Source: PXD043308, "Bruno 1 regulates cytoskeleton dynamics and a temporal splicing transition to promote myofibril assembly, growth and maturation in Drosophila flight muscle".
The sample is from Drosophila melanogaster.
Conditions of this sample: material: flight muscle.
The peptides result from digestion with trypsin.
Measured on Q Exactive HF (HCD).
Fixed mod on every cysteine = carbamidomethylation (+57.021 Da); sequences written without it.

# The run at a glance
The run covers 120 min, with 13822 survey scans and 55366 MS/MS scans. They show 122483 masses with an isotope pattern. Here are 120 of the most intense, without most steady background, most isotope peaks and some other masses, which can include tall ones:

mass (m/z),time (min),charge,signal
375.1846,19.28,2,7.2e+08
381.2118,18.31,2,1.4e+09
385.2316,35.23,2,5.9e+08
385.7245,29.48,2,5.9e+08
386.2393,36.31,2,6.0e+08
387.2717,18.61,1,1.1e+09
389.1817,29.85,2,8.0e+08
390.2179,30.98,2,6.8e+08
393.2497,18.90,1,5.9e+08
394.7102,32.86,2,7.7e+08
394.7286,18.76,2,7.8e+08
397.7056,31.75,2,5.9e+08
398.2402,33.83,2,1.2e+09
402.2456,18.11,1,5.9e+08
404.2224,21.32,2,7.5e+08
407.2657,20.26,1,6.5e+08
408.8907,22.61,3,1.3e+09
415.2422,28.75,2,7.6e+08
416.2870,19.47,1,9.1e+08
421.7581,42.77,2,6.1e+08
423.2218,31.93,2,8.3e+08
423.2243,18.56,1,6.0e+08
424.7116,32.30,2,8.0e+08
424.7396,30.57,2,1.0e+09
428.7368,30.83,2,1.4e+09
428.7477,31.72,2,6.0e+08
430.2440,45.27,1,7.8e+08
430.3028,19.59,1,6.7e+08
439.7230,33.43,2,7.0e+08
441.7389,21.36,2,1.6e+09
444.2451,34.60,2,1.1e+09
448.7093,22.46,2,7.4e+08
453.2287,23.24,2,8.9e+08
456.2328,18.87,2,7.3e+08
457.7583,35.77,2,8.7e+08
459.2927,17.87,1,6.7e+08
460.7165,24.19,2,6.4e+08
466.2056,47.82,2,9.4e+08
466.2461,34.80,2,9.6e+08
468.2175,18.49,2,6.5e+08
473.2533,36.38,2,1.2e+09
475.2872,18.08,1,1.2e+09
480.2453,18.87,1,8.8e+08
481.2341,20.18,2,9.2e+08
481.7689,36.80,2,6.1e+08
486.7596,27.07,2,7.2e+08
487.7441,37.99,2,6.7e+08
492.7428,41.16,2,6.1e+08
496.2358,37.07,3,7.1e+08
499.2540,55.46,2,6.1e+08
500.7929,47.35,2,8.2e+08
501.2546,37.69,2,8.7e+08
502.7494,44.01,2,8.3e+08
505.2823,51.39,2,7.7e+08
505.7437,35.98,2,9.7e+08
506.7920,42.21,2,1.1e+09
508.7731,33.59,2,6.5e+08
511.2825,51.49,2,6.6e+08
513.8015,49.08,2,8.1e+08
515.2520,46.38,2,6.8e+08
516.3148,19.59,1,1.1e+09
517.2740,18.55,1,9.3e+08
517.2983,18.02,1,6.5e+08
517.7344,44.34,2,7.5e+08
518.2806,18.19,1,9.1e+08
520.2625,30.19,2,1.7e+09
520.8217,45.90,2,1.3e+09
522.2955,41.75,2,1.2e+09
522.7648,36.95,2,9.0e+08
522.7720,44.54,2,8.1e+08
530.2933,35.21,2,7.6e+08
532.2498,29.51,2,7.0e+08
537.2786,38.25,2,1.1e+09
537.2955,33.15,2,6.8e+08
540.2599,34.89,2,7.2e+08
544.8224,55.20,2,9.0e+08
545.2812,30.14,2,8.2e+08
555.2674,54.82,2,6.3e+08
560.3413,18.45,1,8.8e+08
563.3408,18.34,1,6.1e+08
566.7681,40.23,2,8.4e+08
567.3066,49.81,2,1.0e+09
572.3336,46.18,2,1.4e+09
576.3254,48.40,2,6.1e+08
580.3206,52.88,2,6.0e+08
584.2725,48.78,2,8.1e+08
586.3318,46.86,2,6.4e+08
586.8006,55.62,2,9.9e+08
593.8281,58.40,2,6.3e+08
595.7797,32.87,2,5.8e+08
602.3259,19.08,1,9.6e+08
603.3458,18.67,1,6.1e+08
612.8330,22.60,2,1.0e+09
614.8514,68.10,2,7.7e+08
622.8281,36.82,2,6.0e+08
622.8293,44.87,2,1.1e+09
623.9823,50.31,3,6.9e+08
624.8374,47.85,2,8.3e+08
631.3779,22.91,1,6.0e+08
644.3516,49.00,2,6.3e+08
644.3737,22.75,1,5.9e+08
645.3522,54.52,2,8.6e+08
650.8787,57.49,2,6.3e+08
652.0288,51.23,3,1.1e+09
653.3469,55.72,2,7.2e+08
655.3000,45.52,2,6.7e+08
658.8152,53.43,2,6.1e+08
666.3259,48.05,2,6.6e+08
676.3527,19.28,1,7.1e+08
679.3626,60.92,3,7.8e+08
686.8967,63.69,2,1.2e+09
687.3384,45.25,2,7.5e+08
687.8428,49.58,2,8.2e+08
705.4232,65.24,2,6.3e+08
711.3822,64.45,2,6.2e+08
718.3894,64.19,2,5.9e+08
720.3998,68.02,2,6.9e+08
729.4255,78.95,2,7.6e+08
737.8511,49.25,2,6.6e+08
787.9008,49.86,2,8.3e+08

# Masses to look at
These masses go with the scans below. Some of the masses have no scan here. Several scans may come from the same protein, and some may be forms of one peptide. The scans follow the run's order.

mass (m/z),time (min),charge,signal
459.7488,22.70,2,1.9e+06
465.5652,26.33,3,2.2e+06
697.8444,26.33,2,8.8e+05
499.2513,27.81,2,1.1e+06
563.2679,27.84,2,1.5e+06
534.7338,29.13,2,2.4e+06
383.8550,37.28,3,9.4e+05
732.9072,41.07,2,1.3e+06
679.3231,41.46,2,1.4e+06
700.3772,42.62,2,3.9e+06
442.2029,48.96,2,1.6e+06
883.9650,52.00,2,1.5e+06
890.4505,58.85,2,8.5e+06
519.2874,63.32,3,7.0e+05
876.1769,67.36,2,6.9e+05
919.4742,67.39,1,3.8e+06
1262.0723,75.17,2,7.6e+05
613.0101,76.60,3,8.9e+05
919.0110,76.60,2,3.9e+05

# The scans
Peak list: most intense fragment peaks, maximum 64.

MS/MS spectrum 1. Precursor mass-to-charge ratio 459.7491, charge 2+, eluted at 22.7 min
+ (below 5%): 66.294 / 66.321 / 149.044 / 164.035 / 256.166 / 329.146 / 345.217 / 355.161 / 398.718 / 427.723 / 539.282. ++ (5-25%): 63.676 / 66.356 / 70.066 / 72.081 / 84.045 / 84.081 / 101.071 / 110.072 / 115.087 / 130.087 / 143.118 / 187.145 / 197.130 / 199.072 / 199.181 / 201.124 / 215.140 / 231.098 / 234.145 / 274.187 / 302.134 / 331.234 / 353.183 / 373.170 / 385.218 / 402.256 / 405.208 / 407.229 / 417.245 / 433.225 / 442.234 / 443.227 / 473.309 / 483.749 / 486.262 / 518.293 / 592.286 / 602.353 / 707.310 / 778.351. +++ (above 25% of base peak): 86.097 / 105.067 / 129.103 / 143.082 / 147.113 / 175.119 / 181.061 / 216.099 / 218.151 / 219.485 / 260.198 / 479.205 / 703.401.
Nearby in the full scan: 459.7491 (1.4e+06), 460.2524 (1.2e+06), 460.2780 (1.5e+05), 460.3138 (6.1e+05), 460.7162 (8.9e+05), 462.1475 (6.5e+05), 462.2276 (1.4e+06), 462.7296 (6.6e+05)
Best hit: SQTEAALAK - 0.99
From: [F-actin]-monooxygenase Mical (Mical, Q86BA1)
Explained peaks: 86.097 imm(L/I), 216.099 b2, 147.113 y1, 703.401 y7, 129.103 y1-H2O, 218.151 y2, 602.353 y6, 130.087 y1-NH3, 373.170 internal-TEAA, 201.124 y2-NH3, 473.309 y5, 84.045 imm(E-H2O), 84.081 imm(K-NH3), 101.071 imm(Q), 331.234 y3, 199.072 b2-NH3, 302.134 internal-TEA, 407.229 y8-H2O²⁺, 256.166 internal-AAL

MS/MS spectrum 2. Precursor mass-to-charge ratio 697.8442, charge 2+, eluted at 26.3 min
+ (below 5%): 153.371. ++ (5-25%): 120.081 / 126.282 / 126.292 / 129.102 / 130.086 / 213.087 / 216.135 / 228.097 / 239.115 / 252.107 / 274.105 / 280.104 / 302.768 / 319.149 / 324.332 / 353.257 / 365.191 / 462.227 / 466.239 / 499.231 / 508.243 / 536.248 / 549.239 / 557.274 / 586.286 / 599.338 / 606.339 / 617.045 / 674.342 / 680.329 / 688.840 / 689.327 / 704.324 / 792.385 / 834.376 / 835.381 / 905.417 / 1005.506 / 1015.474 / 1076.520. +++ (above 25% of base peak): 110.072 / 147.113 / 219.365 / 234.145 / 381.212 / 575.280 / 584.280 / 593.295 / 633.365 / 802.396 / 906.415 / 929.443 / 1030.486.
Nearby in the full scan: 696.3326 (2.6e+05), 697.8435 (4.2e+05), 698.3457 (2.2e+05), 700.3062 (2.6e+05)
Best hit: INHTHAQPDFSK - 0.99
From: [F-actin]-monooxygenase Mical (Mical, Q86BA1)
Explained peaks: 593.295 y5, 381.212 y3, 929.443 y8, 110.072 imm(H), 802.396 b7, 575.280 y5-H2O, 234.145 y2, 1030.486 y9, 147.113 y1, 584.280 y10²⁺, 792.385 y7, 689.327 parent-NH3²⁺, 129.102 y1-H2O, 365.191 b3, 239.115 internal-HT, 688.840 parent-H2O²⁺, 674.342 b6, 130.086 y1-NH3, 120.081 imm(F), 466.239 b4, 213.087 internal-PD, 252.107 internal-NH, 499.231 b9-NH3²⁺, 704.324 y6-NH3, 216.135 y2-H2O

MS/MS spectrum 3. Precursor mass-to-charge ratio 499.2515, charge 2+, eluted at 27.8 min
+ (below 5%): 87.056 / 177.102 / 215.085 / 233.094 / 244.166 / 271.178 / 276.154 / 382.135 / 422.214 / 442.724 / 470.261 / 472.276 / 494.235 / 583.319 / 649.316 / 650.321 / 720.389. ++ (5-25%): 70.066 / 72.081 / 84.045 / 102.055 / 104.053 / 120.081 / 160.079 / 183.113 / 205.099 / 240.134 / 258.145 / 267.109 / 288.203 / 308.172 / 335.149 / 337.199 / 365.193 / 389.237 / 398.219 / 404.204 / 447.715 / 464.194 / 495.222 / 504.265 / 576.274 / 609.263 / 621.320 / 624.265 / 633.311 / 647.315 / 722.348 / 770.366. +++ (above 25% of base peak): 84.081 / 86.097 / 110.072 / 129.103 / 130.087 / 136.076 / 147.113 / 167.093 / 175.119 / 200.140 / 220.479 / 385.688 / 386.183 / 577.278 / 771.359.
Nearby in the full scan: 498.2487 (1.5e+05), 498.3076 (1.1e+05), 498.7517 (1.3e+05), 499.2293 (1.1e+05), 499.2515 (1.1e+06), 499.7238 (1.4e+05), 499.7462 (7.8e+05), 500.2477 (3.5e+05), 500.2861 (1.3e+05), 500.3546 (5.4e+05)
Best hit: GGIHEDLEK - 0.99
From: Syndecan (Sdc, P49415)
Explained peaks: 86.097 imm(L/I), 129.103 y1-H2O, 147.113 y1, 84.081 imm(K-NH3), 110.072 imm(H), 130.087 y1-NH3, 385.688 y6²⁺, 200.140 a3, 609.263 b6, 770.366 y6, 102.055 imm(E), 633.311 y5, 258.145 y2-H2O, 504.265 y4, 722.348 b7, 365.193 b4, 84.045 imm(E-H2O), 389.237 y3, 308.172 internal-GIH, 337.199 a4, 495.222 internal-IHED, 276.154 y2, 382.135 internal-HED, 494.235 b5, 87.056 a2

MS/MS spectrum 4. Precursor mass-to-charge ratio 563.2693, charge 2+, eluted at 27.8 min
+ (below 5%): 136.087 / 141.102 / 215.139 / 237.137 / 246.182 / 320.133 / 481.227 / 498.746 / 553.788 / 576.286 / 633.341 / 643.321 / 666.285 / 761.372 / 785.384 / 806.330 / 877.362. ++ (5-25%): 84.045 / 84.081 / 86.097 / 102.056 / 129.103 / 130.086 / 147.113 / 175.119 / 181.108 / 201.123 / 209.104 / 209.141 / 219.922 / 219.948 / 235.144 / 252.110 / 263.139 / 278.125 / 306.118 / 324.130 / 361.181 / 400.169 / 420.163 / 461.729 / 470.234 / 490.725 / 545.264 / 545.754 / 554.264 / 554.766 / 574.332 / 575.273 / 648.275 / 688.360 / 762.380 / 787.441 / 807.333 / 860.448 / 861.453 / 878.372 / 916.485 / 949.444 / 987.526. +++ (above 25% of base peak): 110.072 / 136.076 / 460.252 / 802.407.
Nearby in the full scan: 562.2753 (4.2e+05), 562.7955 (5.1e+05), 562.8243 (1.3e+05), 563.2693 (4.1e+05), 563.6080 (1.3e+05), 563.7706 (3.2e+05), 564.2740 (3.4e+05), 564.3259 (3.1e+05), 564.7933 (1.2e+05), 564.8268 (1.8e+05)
Best hit: EGHNLDVGER - 0.99
From: [F-actin]-monooxygenase Mical (Mical, Q86BA1)
Explained peaks: 110.072 imm(H), 802.407 y7, 460.252 y4, 175.119 y1, 470.234 y8²⁺, 688.360 y6, 575.273 y5, 554.264 parent-H2O²⁺, 306.118 b3-H2O, 324.130 b3, 361.181 y3, 102.056 a1, 86.097 imm(L/I), 420.163 b4-H2O, 84.045 imm(E-H2O), 252.110 internal-HN, 648.275 b6-H2O, 785.384 y7-NH3, 498.746 y9²⁺, 666.285 b6

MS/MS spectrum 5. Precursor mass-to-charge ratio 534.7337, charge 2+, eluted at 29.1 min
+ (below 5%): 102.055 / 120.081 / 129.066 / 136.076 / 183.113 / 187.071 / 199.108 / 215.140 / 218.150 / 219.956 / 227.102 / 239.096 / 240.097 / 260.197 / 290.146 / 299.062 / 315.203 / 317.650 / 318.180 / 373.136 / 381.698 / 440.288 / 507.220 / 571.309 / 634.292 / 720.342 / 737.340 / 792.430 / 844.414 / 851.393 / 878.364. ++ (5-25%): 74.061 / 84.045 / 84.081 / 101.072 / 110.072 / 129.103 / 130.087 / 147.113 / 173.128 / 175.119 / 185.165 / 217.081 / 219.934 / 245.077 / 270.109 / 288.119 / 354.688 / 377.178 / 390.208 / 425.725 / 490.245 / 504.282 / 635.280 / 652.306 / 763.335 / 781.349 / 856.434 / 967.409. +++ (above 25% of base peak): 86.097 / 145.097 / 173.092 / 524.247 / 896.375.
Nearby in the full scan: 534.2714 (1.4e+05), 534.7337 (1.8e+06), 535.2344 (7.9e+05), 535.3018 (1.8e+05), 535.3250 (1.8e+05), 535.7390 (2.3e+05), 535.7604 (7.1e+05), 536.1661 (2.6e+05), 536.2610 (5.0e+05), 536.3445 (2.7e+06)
Best hit: TADEQFSDR - 0.99
From: [F-actin]-monooxygenase Mical (Mical, Q86BA1)
Explained peaks: 145.097 a2, 896.375 y7, 173.092 b2, 524.247 y4, 175.119 y1, 781.349 y6, 652.306 y5, 74.061 a1, 377.178 y3, 101.072 imm(Q), 288.119 b3, 635.280 y5-NH3, 245.077 internal-DE, 84.045 imm(E-H2O), 217.081 internal-DE-CO, 763.335 y6-H2O, 270.109 b3-H2O, 967.409 y8, 373.136 internal-DEQ, 102.055 imm(E), 290.146 y2, 187.071 internal-AD, 317.650 y5-H2O²⁺, 120.081 imm(F), 634.292 y5-H2O, 507.220 y4-NH3, 878.364 y7-H2O

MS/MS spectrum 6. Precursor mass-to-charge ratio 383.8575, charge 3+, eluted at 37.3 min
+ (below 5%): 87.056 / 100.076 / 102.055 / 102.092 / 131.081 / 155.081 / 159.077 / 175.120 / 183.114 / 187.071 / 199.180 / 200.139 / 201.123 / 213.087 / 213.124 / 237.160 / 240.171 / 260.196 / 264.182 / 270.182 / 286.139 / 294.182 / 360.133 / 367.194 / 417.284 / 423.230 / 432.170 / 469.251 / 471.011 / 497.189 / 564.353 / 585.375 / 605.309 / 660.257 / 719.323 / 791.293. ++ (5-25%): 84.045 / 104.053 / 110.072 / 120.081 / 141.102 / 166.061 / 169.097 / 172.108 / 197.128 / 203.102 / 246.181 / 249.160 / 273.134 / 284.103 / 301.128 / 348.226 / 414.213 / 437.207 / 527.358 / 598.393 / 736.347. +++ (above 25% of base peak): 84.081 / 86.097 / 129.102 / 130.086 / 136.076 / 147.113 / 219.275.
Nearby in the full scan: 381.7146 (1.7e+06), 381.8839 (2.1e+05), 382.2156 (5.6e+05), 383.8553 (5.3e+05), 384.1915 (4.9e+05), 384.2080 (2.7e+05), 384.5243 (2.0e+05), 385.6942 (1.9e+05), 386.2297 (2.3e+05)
Best hit: LYHMNNMVK - 0.98
From: [F-actin]-monooxygenase Mical (Mical, Q86BA1)
Explained peaks: 86.097 imm(L/I), 147.113 y1, 129.102 y1-H2O, 136.076 imm(Y), 84.081 imm(K-NH3), 130.086 y1-NH3, 110.072 imm(H), 301.128 internal-YH, 104.053 imm(M), 437.207 y7²⁺, 246.181 y2, 414.213 b3, 736.347 y6, 273.134 b4²⁺, 249.160 a2, 360.133 internal-MNN, 87.056 imm(N), 432.170 internal-YHM, 605.309 y5, 719.323 y6-NH3, 497.189 internal-HMNN

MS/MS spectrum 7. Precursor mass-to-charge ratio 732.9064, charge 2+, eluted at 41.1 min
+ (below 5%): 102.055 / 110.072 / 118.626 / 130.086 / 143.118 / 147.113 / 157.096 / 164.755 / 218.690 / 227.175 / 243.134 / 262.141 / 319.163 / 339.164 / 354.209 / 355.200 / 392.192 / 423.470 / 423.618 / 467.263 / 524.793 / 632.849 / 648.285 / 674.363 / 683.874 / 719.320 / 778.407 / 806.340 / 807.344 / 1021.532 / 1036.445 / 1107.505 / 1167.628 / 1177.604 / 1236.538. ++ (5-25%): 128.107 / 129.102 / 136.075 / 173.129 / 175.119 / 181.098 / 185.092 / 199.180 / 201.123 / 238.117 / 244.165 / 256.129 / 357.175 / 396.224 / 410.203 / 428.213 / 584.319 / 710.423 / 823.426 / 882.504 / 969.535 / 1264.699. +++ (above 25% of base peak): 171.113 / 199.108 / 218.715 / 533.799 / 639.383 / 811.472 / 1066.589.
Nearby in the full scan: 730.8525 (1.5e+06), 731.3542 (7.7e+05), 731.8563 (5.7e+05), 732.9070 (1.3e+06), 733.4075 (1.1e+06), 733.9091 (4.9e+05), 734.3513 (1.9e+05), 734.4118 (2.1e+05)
Best hit: VTPTPSATAPGLQPK - 0.99
From: [F-actin]-monooxygenase Mical (Mical, Q86BA1)
Explained peaks: 1066.589 y11, 639.383 y6, 533.799 y11²⁺, 199.108 internal-TP, 171.113 internal-GL, 811.472 y8, 244.165 y2, 710.423 y7, 396.224 internal-PGLQ, 969.535 y10, 882.504 y9, 1264.699 y13, 129.102 y1-H2O, 173.129 a2, 201.123 b2, 256.129 internal-PSA, 185.092 internal-PS, 238.117 internal-PSA-H2O, 584.319 y12²⁺, 181.098 internal-TP-H2O, 428.213 internal-PSATA, 357.175 internal-TPSA, 355.200 y3-NH3, 147.113 y1, 524.793 y11-H2O²⁺, 157.096 internal-PS-CO, 632.849 y13²⁺, 130.086 y1-NH3, 1167.628 y12, 674.363 y14-H2O²⁺, 143.118 internal-GL-CO

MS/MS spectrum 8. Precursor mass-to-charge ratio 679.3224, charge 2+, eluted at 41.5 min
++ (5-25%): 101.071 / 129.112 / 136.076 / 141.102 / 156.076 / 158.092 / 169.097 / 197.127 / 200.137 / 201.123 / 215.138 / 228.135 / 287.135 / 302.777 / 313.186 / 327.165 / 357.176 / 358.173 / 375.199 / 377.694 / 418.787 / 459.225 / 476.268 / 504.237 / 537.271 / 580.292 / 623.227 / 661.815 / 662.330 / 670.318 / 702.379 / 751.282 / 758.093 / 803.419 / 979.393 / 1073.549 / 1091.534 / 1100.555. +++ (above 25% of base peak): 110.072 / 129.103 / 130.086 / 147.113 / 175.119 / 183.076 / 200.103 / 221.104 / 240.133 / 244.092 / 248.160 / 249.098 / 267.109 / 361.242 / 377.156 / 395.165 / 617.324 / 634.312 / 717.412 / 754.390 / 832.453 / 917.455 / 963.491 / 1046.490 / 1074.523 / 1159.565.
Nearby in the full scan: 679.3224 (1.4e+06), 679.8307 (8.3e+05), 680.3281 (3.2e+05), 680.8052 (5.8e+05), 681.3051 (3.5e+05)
Best hit: EHQMDGALDLTK - 0.99
From: [F-actin]-monooxygenase Mical (Mical, Q86BA1)
Explained peaks: 267.109 b2, 249.098 b2-H2O, 110.072 imm(H), 147.113 y1, 963.491 y9, 129.103 y1-H2O, 377.156 b3-H2O, 248.160 y2, 832.453 y8, 1074.523 y10-NH3, 130.086 y1-NH3, 717.412 y7, 361.242 y3, 395.165 b3, 244.092 internal-DGA, 1091.534 y10, 476.268 y4, 101.071 imm(Q), 751.282 b7-H2O, 670.318 parent-H2O²⁺, 979.393 b9-H2O, 1073.549 y10-H2O, 357.176 internal-DGAL, 215.138 internal-LT, 623.227 b5-H2O, 537.271 y10-H2O²⁺, 197.127 internal-LT-H2O
Looks chimeric with: AQLEYHLEAER, 2+, precursor 679.84. Ions: 175.119 y1, 200.103 b2, 313.186 b3, 375.199 y3, 504.237 y4, 617.324 y5, 1046.490 y8, 1159.565 y9

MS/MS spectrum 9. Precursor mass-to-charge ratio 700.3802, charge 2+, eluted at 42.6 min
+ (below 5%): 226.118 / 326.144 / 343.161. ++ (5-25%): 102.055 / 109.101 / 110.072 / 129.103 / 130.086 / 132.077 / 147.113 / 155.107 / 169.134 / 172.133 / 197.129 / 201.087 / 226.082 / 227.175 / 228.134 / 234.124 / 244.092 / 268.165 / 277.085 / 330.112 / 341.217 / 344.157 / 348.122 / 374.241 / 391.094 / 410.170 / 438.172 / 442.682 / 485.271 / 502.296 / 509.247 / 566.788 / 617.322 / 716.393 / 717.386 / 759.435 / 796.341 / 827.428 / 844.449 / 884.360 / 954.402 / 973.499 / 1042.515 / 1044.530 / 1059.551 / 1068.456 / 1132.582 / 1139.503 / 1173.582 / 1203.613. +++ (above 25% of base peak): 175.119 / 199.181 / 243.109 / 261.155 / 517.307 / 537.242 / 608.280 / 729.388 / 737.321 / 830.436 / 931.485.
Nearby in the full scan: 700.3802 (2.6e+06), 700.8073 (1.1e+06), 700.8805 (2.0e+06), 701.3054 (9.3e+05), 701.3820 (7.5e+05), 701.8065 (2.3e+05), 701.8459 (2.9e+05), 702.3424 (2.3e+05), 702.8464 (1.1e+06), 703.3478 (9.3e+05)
Best hit: LLNQTTPDTLQR - 0.99
From: [F-actin]-monooxygenase Mical (Mical, Q86BA1)
Explained peaks: 729.388 y6, 931.485 y8, 830.436 y7, 199.181 a2, 517.307 y4, 175.119 y1, 1173.582 y10, 227.175 b2, 1059.551 y9, 1042.515 y9-NH3, 341.217 b3, 344.157 internal-NQT, 326.144 internal-NQT-H2O

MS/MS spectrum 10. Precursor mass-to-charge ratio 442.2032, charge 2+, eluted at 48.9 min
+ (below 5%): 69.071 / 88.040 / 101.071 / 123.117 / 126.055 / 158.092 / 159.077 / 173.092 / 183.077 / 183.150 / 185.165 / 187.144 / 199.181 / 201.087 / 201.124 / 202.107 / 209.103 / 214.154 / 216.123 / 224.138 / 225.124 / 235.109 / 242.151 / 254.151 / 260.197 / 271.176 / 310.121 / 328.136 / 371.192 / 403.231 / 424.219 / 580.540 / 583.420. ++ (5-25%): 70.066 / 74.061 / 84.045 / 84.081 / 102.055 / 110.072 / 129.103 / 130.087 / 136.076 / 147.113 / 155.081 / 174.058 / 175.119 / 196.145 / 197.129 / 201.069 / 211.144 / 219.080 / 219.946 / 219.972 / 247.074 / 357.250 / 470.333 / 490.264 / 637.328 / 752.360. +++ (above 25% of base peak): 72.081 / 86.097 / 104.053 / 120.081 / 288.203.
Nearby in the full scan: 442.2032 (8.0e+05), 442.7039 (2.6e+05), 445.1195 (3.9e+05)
Best hit: MDFSDLR - 0.99
From: [F-actin]-monooxygenase Mical (Mical, Q86BA1)
Explained peaks: 86.097 imm(L/I), 288.203 y2, 104.053 imm(M), 120.081 imm(F), 637.328 y5, 175.119 y1, 247.074 b2, 219.080 a2, 752.360 y6, 490.264 y4, 235.109 internal-FS, 271.176 y2-NH3, 403.231 y3, 158.092 y1-NH3, 88.040 imm(D)

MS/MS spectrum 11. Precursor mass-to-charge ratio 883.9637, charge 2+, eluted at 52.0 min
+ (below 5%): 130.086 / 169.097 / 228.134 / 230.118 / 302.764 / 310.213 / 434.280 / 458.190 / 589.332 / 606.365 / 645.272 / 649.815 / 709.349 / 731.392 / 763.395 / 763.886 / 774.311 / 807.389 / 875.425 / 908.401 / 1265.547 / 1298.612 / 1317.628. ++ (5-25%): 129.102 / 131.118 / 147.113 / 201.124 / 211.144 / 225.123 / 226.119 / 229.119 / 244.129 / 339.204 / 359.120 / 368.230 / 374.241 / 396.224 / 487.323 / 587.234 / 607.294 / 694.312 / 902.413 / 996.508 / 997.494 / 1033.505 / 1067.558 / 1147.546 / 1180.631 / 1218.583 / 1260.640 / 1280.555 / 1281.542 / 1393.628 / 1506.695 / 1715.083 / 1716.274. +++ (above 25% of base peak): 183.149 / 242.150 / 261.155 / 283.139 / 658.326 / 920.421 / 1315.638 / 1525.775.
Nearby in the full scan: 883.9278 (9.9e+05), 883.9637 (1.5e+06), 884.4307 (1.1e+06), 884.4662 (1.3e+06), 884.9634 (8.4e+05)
Best hit: LQPLPANLPTDTETEK - 0.99
From: [F-actin]-monooxygenase Mical (Mical, Q86BA1)
Explained peaks: 920.421 y8, 1315.638 y12, 242.150 b2, 183.149 internal-PL-CO, 658.326 y12²⁺, 1525.775 y14, 283.139 internal-PAN, 129.102 y1-H2O, 396.224 internal-LPAN, 339.204 b3, 211.144 internal-PL, 225.123 b2-NH3, 226.119 internal-QP, 1033.505 y9, 1147.546 y10, 147.113 y1, 607.294 y5, 902.413 y8-H2O, 1218.583 y11, 130.086 y1-NH3, 169.097 internal-PA, 1298.612 y12-NH3, 763.395 y14²⁺, 649.815 y12-NH3²⁺, 606.365 internal-PLPANL, 645.272 internal-PTDTET, 434.280 b4-H2O, 228.134 internal-NL

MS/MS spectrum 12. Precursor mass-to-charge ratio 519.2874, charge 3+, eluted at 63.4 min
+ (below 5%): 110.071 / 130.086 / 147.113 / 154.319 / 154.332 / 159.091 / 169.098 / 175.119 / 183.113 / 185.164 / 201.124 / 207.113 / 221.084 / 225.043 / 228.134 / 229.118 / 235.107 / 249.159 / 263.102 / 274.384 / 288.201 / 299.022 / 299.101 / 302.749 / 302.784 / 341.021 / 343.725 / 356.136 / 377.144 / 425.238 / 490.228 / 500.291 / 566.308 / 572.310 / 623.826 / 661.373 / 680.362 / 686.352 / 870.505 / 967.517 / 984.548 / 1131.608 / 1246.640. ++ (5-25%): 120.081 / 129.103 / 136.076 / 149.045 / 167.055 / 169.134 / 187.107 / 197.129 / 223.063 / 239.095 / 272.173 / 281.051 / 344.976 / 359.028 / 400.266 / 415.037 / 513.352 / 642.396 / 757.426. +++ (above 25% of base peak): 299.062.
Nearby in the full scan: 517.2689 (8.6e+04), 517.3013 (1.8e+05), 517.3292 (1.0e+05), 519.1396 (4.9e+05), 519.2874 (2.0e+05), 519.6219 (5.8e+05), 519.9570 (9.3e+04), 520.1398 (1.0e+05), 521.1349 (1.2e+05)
Best hit: PVIDFNLDELKPR - 0.99
From: [F-actin]-monooxygenase Mical (Mical, Q86BA1)
Explained peaks: 169.134 a2, 120.081 imm(F), 757.426 y6, 272.173 y2, 197.129 b2, 642.396 y5, 513.352 y4, 400.266 y3, 175.119 y1, 984.548 y8, 1246.640 y10, 870.505 y7, 680.362 y11²⁺, 623.826 y10²⁺, 425.238 b4, 377.144 internal-DFN, 566.308 y9²⁺, 490.228 internal-IDFN, 1131.608 y9, 686.352 b6, 572.310 b5, 967.517 y8-NH3

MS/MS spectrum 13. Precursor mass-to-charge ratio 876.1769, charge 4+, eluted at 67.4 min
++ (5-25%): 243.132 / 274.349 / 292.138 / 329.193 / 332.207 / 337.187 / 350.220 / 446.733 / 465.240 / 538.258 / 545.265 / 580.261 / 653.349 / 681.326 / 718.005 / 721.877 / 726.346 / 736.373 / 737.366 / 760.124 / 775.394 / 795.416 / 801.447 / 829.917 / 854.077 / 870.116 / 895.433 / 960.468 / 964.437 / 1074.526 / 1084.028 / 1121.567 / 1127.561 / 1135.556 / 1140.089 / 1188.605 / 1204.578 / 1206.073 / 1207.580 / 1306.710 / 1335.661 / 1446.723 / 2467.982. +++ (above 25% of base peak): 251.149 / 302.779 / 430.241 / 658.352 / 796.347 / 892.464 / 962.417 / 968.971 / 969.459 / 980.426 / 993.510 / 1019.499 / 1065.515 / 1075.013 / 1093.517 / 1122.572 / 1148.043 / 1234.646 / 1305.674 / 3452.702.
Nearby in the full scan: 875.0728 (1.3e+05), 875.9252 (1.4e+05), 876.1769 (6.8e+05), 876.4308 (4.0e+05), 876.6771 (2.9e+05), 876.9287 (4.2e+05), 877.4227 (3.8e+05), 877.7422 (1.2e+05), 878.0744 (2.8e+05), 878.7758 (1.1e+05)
Best hit: HLVDTDDPSILEQTFMDTHALQTPHLDTPGR as its M+1 isotope - 0.99
From: [F-actin]-monooxygenase Mical (Mical, Q86BA1)
Explained peaks: 796.347 b7, 892.464 y8, 962.417 b9-H2O, 430.241 y4, 1093.517 b10, 980.426 b9, 251.149 b2, 993.510 y9, 1019.499 y18²⁺, 1234.646 y11, 1075.013 y19-NH3²⁺, 1148.043 y20²⁺, 1122.572 y10 isotope, 1305.674 y12, 658.352 y6, 968.971 y17²⁺, 1065.515 a10, 446.733 y8²⁺, 332.207 b3-H2O, 1121.567 y10, 350.220 b3, 329.193 y3, 538.258 b10-H2O²⁺, 1335.661 b12, 681.326 b6, 829.917 y15²⁺, 653.349 y12²⁺, 1204.578 y21²⁺, 895.433 y16²⁺, 1074.526 y19-H2O²⁺, 1188.605 b11-H2O, 545.265 y5, 721.877 y13²⁺, 243.132 internal-LE, 960.468 y17-NH3²⁺, 795.416 y7, 465.240 b4

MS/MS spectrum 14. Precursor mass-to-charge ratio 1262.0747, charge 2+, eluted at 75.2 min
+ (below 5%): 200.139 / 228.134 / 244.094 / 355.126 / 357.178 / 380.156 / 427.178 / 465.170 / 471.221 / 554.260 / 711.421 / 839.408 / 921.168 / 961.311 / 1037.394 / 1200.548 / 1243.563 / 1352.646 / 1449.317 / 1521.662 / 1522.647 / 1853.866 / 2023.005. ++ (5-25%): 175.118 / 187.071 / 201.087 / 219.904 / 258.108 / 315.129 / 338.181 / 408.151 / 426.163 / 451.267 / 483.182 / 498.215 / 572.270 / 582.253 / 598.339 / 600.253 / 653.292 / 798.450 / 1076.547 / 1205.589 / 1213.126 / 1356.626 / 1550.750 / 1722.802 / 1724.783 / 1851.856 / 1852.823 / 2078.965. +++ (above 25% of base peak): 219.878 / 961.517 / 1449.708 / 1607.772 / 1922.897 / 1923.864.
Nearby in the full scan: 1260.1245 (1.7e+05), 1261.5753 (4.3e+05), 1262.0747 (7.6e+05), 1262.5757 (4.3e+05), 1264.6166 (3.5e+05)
Best hit: EGGEAGVAEDGTPFEDYSIFLYR as its M+1 isotope - 0.99
From: [F-actin]-monooxygenase Mical (Mical, Q86BA1)
Explained peaks: 1449.708 y11, 1922.897 y16, 961.517 y7, 1607.772 y13, 483.182 b6-H2O, 598.339 y4, 1851.856 y15, 1722.802 y14, 426.163 b5-H2O, 582.253 b7-H2O, 451.267 y3, 1076.547 y8, 315.129 internal-GGEA, 258.108 internal-GEA, 187.071 b2, 798.450 y6, 1550.750 y12, 1205.589 y9, 600.253 b7, 175.118 y1, 201.087 internal-EA, 572.270 a7, 338.181 y2, 2078.965 y18, 653.292 b8-H2O, 355.126 b4-H2O, 1352.646 y10, 228.134 internal-AGV, 244.094 b3, 711.421 y5, 357.178 internal-EAGV

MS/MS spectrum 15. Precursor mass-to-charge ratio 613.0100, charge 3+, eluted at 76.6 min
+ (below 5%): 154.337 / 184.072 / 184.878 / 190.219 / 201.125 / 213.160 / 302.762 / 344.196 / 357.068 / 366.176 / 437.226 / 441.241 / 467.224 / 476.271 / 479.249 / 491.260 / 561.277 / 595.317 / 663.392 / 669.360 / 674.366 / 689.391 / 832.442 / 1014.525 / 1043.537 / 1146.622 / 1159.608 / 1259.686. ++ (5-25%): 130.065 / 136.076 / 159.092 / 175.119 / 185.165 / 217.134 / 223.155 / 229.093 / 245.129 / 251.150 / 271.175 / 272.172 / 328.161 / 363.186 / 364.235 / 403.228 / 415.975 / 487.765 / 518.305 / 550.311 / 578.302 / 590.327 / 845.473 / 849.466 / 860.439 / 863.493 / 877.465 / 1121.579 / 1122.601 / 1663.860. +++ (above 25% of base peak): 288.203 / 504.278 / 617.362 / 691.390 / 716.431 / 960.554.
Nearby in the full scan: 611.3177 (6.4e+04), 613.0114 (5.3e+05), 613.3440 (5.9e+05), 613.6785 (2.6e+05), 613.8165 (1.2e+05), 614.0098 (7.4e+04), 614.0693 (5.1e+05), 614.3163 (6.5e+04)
Best hit: NNVLHLWPFVITDLR - 0.99
From: [F-actin]-monooxygenase Mical (Mical, Q86BA1)
Explained peaks: 288.203 y2, 617.362 y5, 716.431 y6, 960.554 y8, 691.390 b6, 504.278 y4, 877.465 b7, 159.092 imm(W), 863.493 y7, 251.150 internal-LH, 217.134 internal-PF-CO, 175.119 y1, 245.129 internal-PF, 578.302 b5, 229.093 b2, 328.161 b3, 223.155 internal-LH-CO, 860.439 b7-NH3, 403.228 y3, 550.311 a5, 271.175 y2-NH3, 1121.579 b9, 185.165 internal-VL-CO, 487.765 b8²⁺, 364.235 internal-LHL, 213.160 internal-VL, 663.392 a6, 674.366 b6-NH3, 344.196 internal-PFV, 441.241 b4, 561.277 b5-NH3, 479.249 b8-NH3²⁺, 437.226 internal-HLW, 1146.622 y9

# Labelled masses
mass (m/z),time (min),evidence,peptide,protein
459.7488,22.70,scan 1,SQTEAALAK,Mical
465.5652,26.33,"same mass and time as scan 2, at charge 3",INHTHAQPDFSK,Mical
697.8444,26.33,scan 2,INHTHAQPDFSK,Mical
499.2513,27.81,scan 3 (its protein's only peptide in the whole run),GGIHEDLEK,Sdc (rests on one peptide)
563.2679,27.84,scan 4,EGHNLDVGER,Mical
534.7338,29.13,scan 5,TADEQFSDR,Mical
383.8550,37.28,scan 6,LYHMNNMVK,Mical
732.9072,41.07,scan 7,VTPTPSATAPGLQPK,Mical
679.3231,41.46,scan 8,EHQMDGALDLTK,Mical
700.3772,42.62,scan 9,LLNQTTPDTLQR,Mical
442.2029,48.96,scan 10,MDFSDLR,Mical
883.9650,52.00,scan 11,LQPLPANLPTDTETEK,Mical
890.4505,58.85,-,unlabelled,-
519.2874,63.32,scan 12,PVIDFNLDELKPR,Mical
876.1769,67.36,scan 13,HLVDTDDPSILEQTFMDTHALQTPHLDTPGR as its M+1 isotope,Mical
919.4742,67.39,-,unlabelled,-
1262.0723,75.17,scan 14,EGGEAGVAEDGTPFEDYSIFLYR as its M+1 isotope,Mical
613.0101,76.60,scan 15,NNVLHLWPFVITDLR,Mical
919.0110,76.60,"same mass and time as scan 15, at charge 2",NNVLHLWPFVITDLR,Mical

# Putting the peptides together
- Scans 1, 2, 4, 5, 6, 7, 8, 9, 10, 11, 12, 13, 14 and 15: 14 peptides of [F-actin]-monooxygenase Mical (Mical, Q86BA1). These scans cover residues 165-179, 484-495, 523-553, 680-686, 691-702, 836-858, 892-900, 1006-1015, 1310-1325, 1389-1397, 1438-1452, 1476-1488, 1679-1687 and 1740-1751 of its 4723 residues.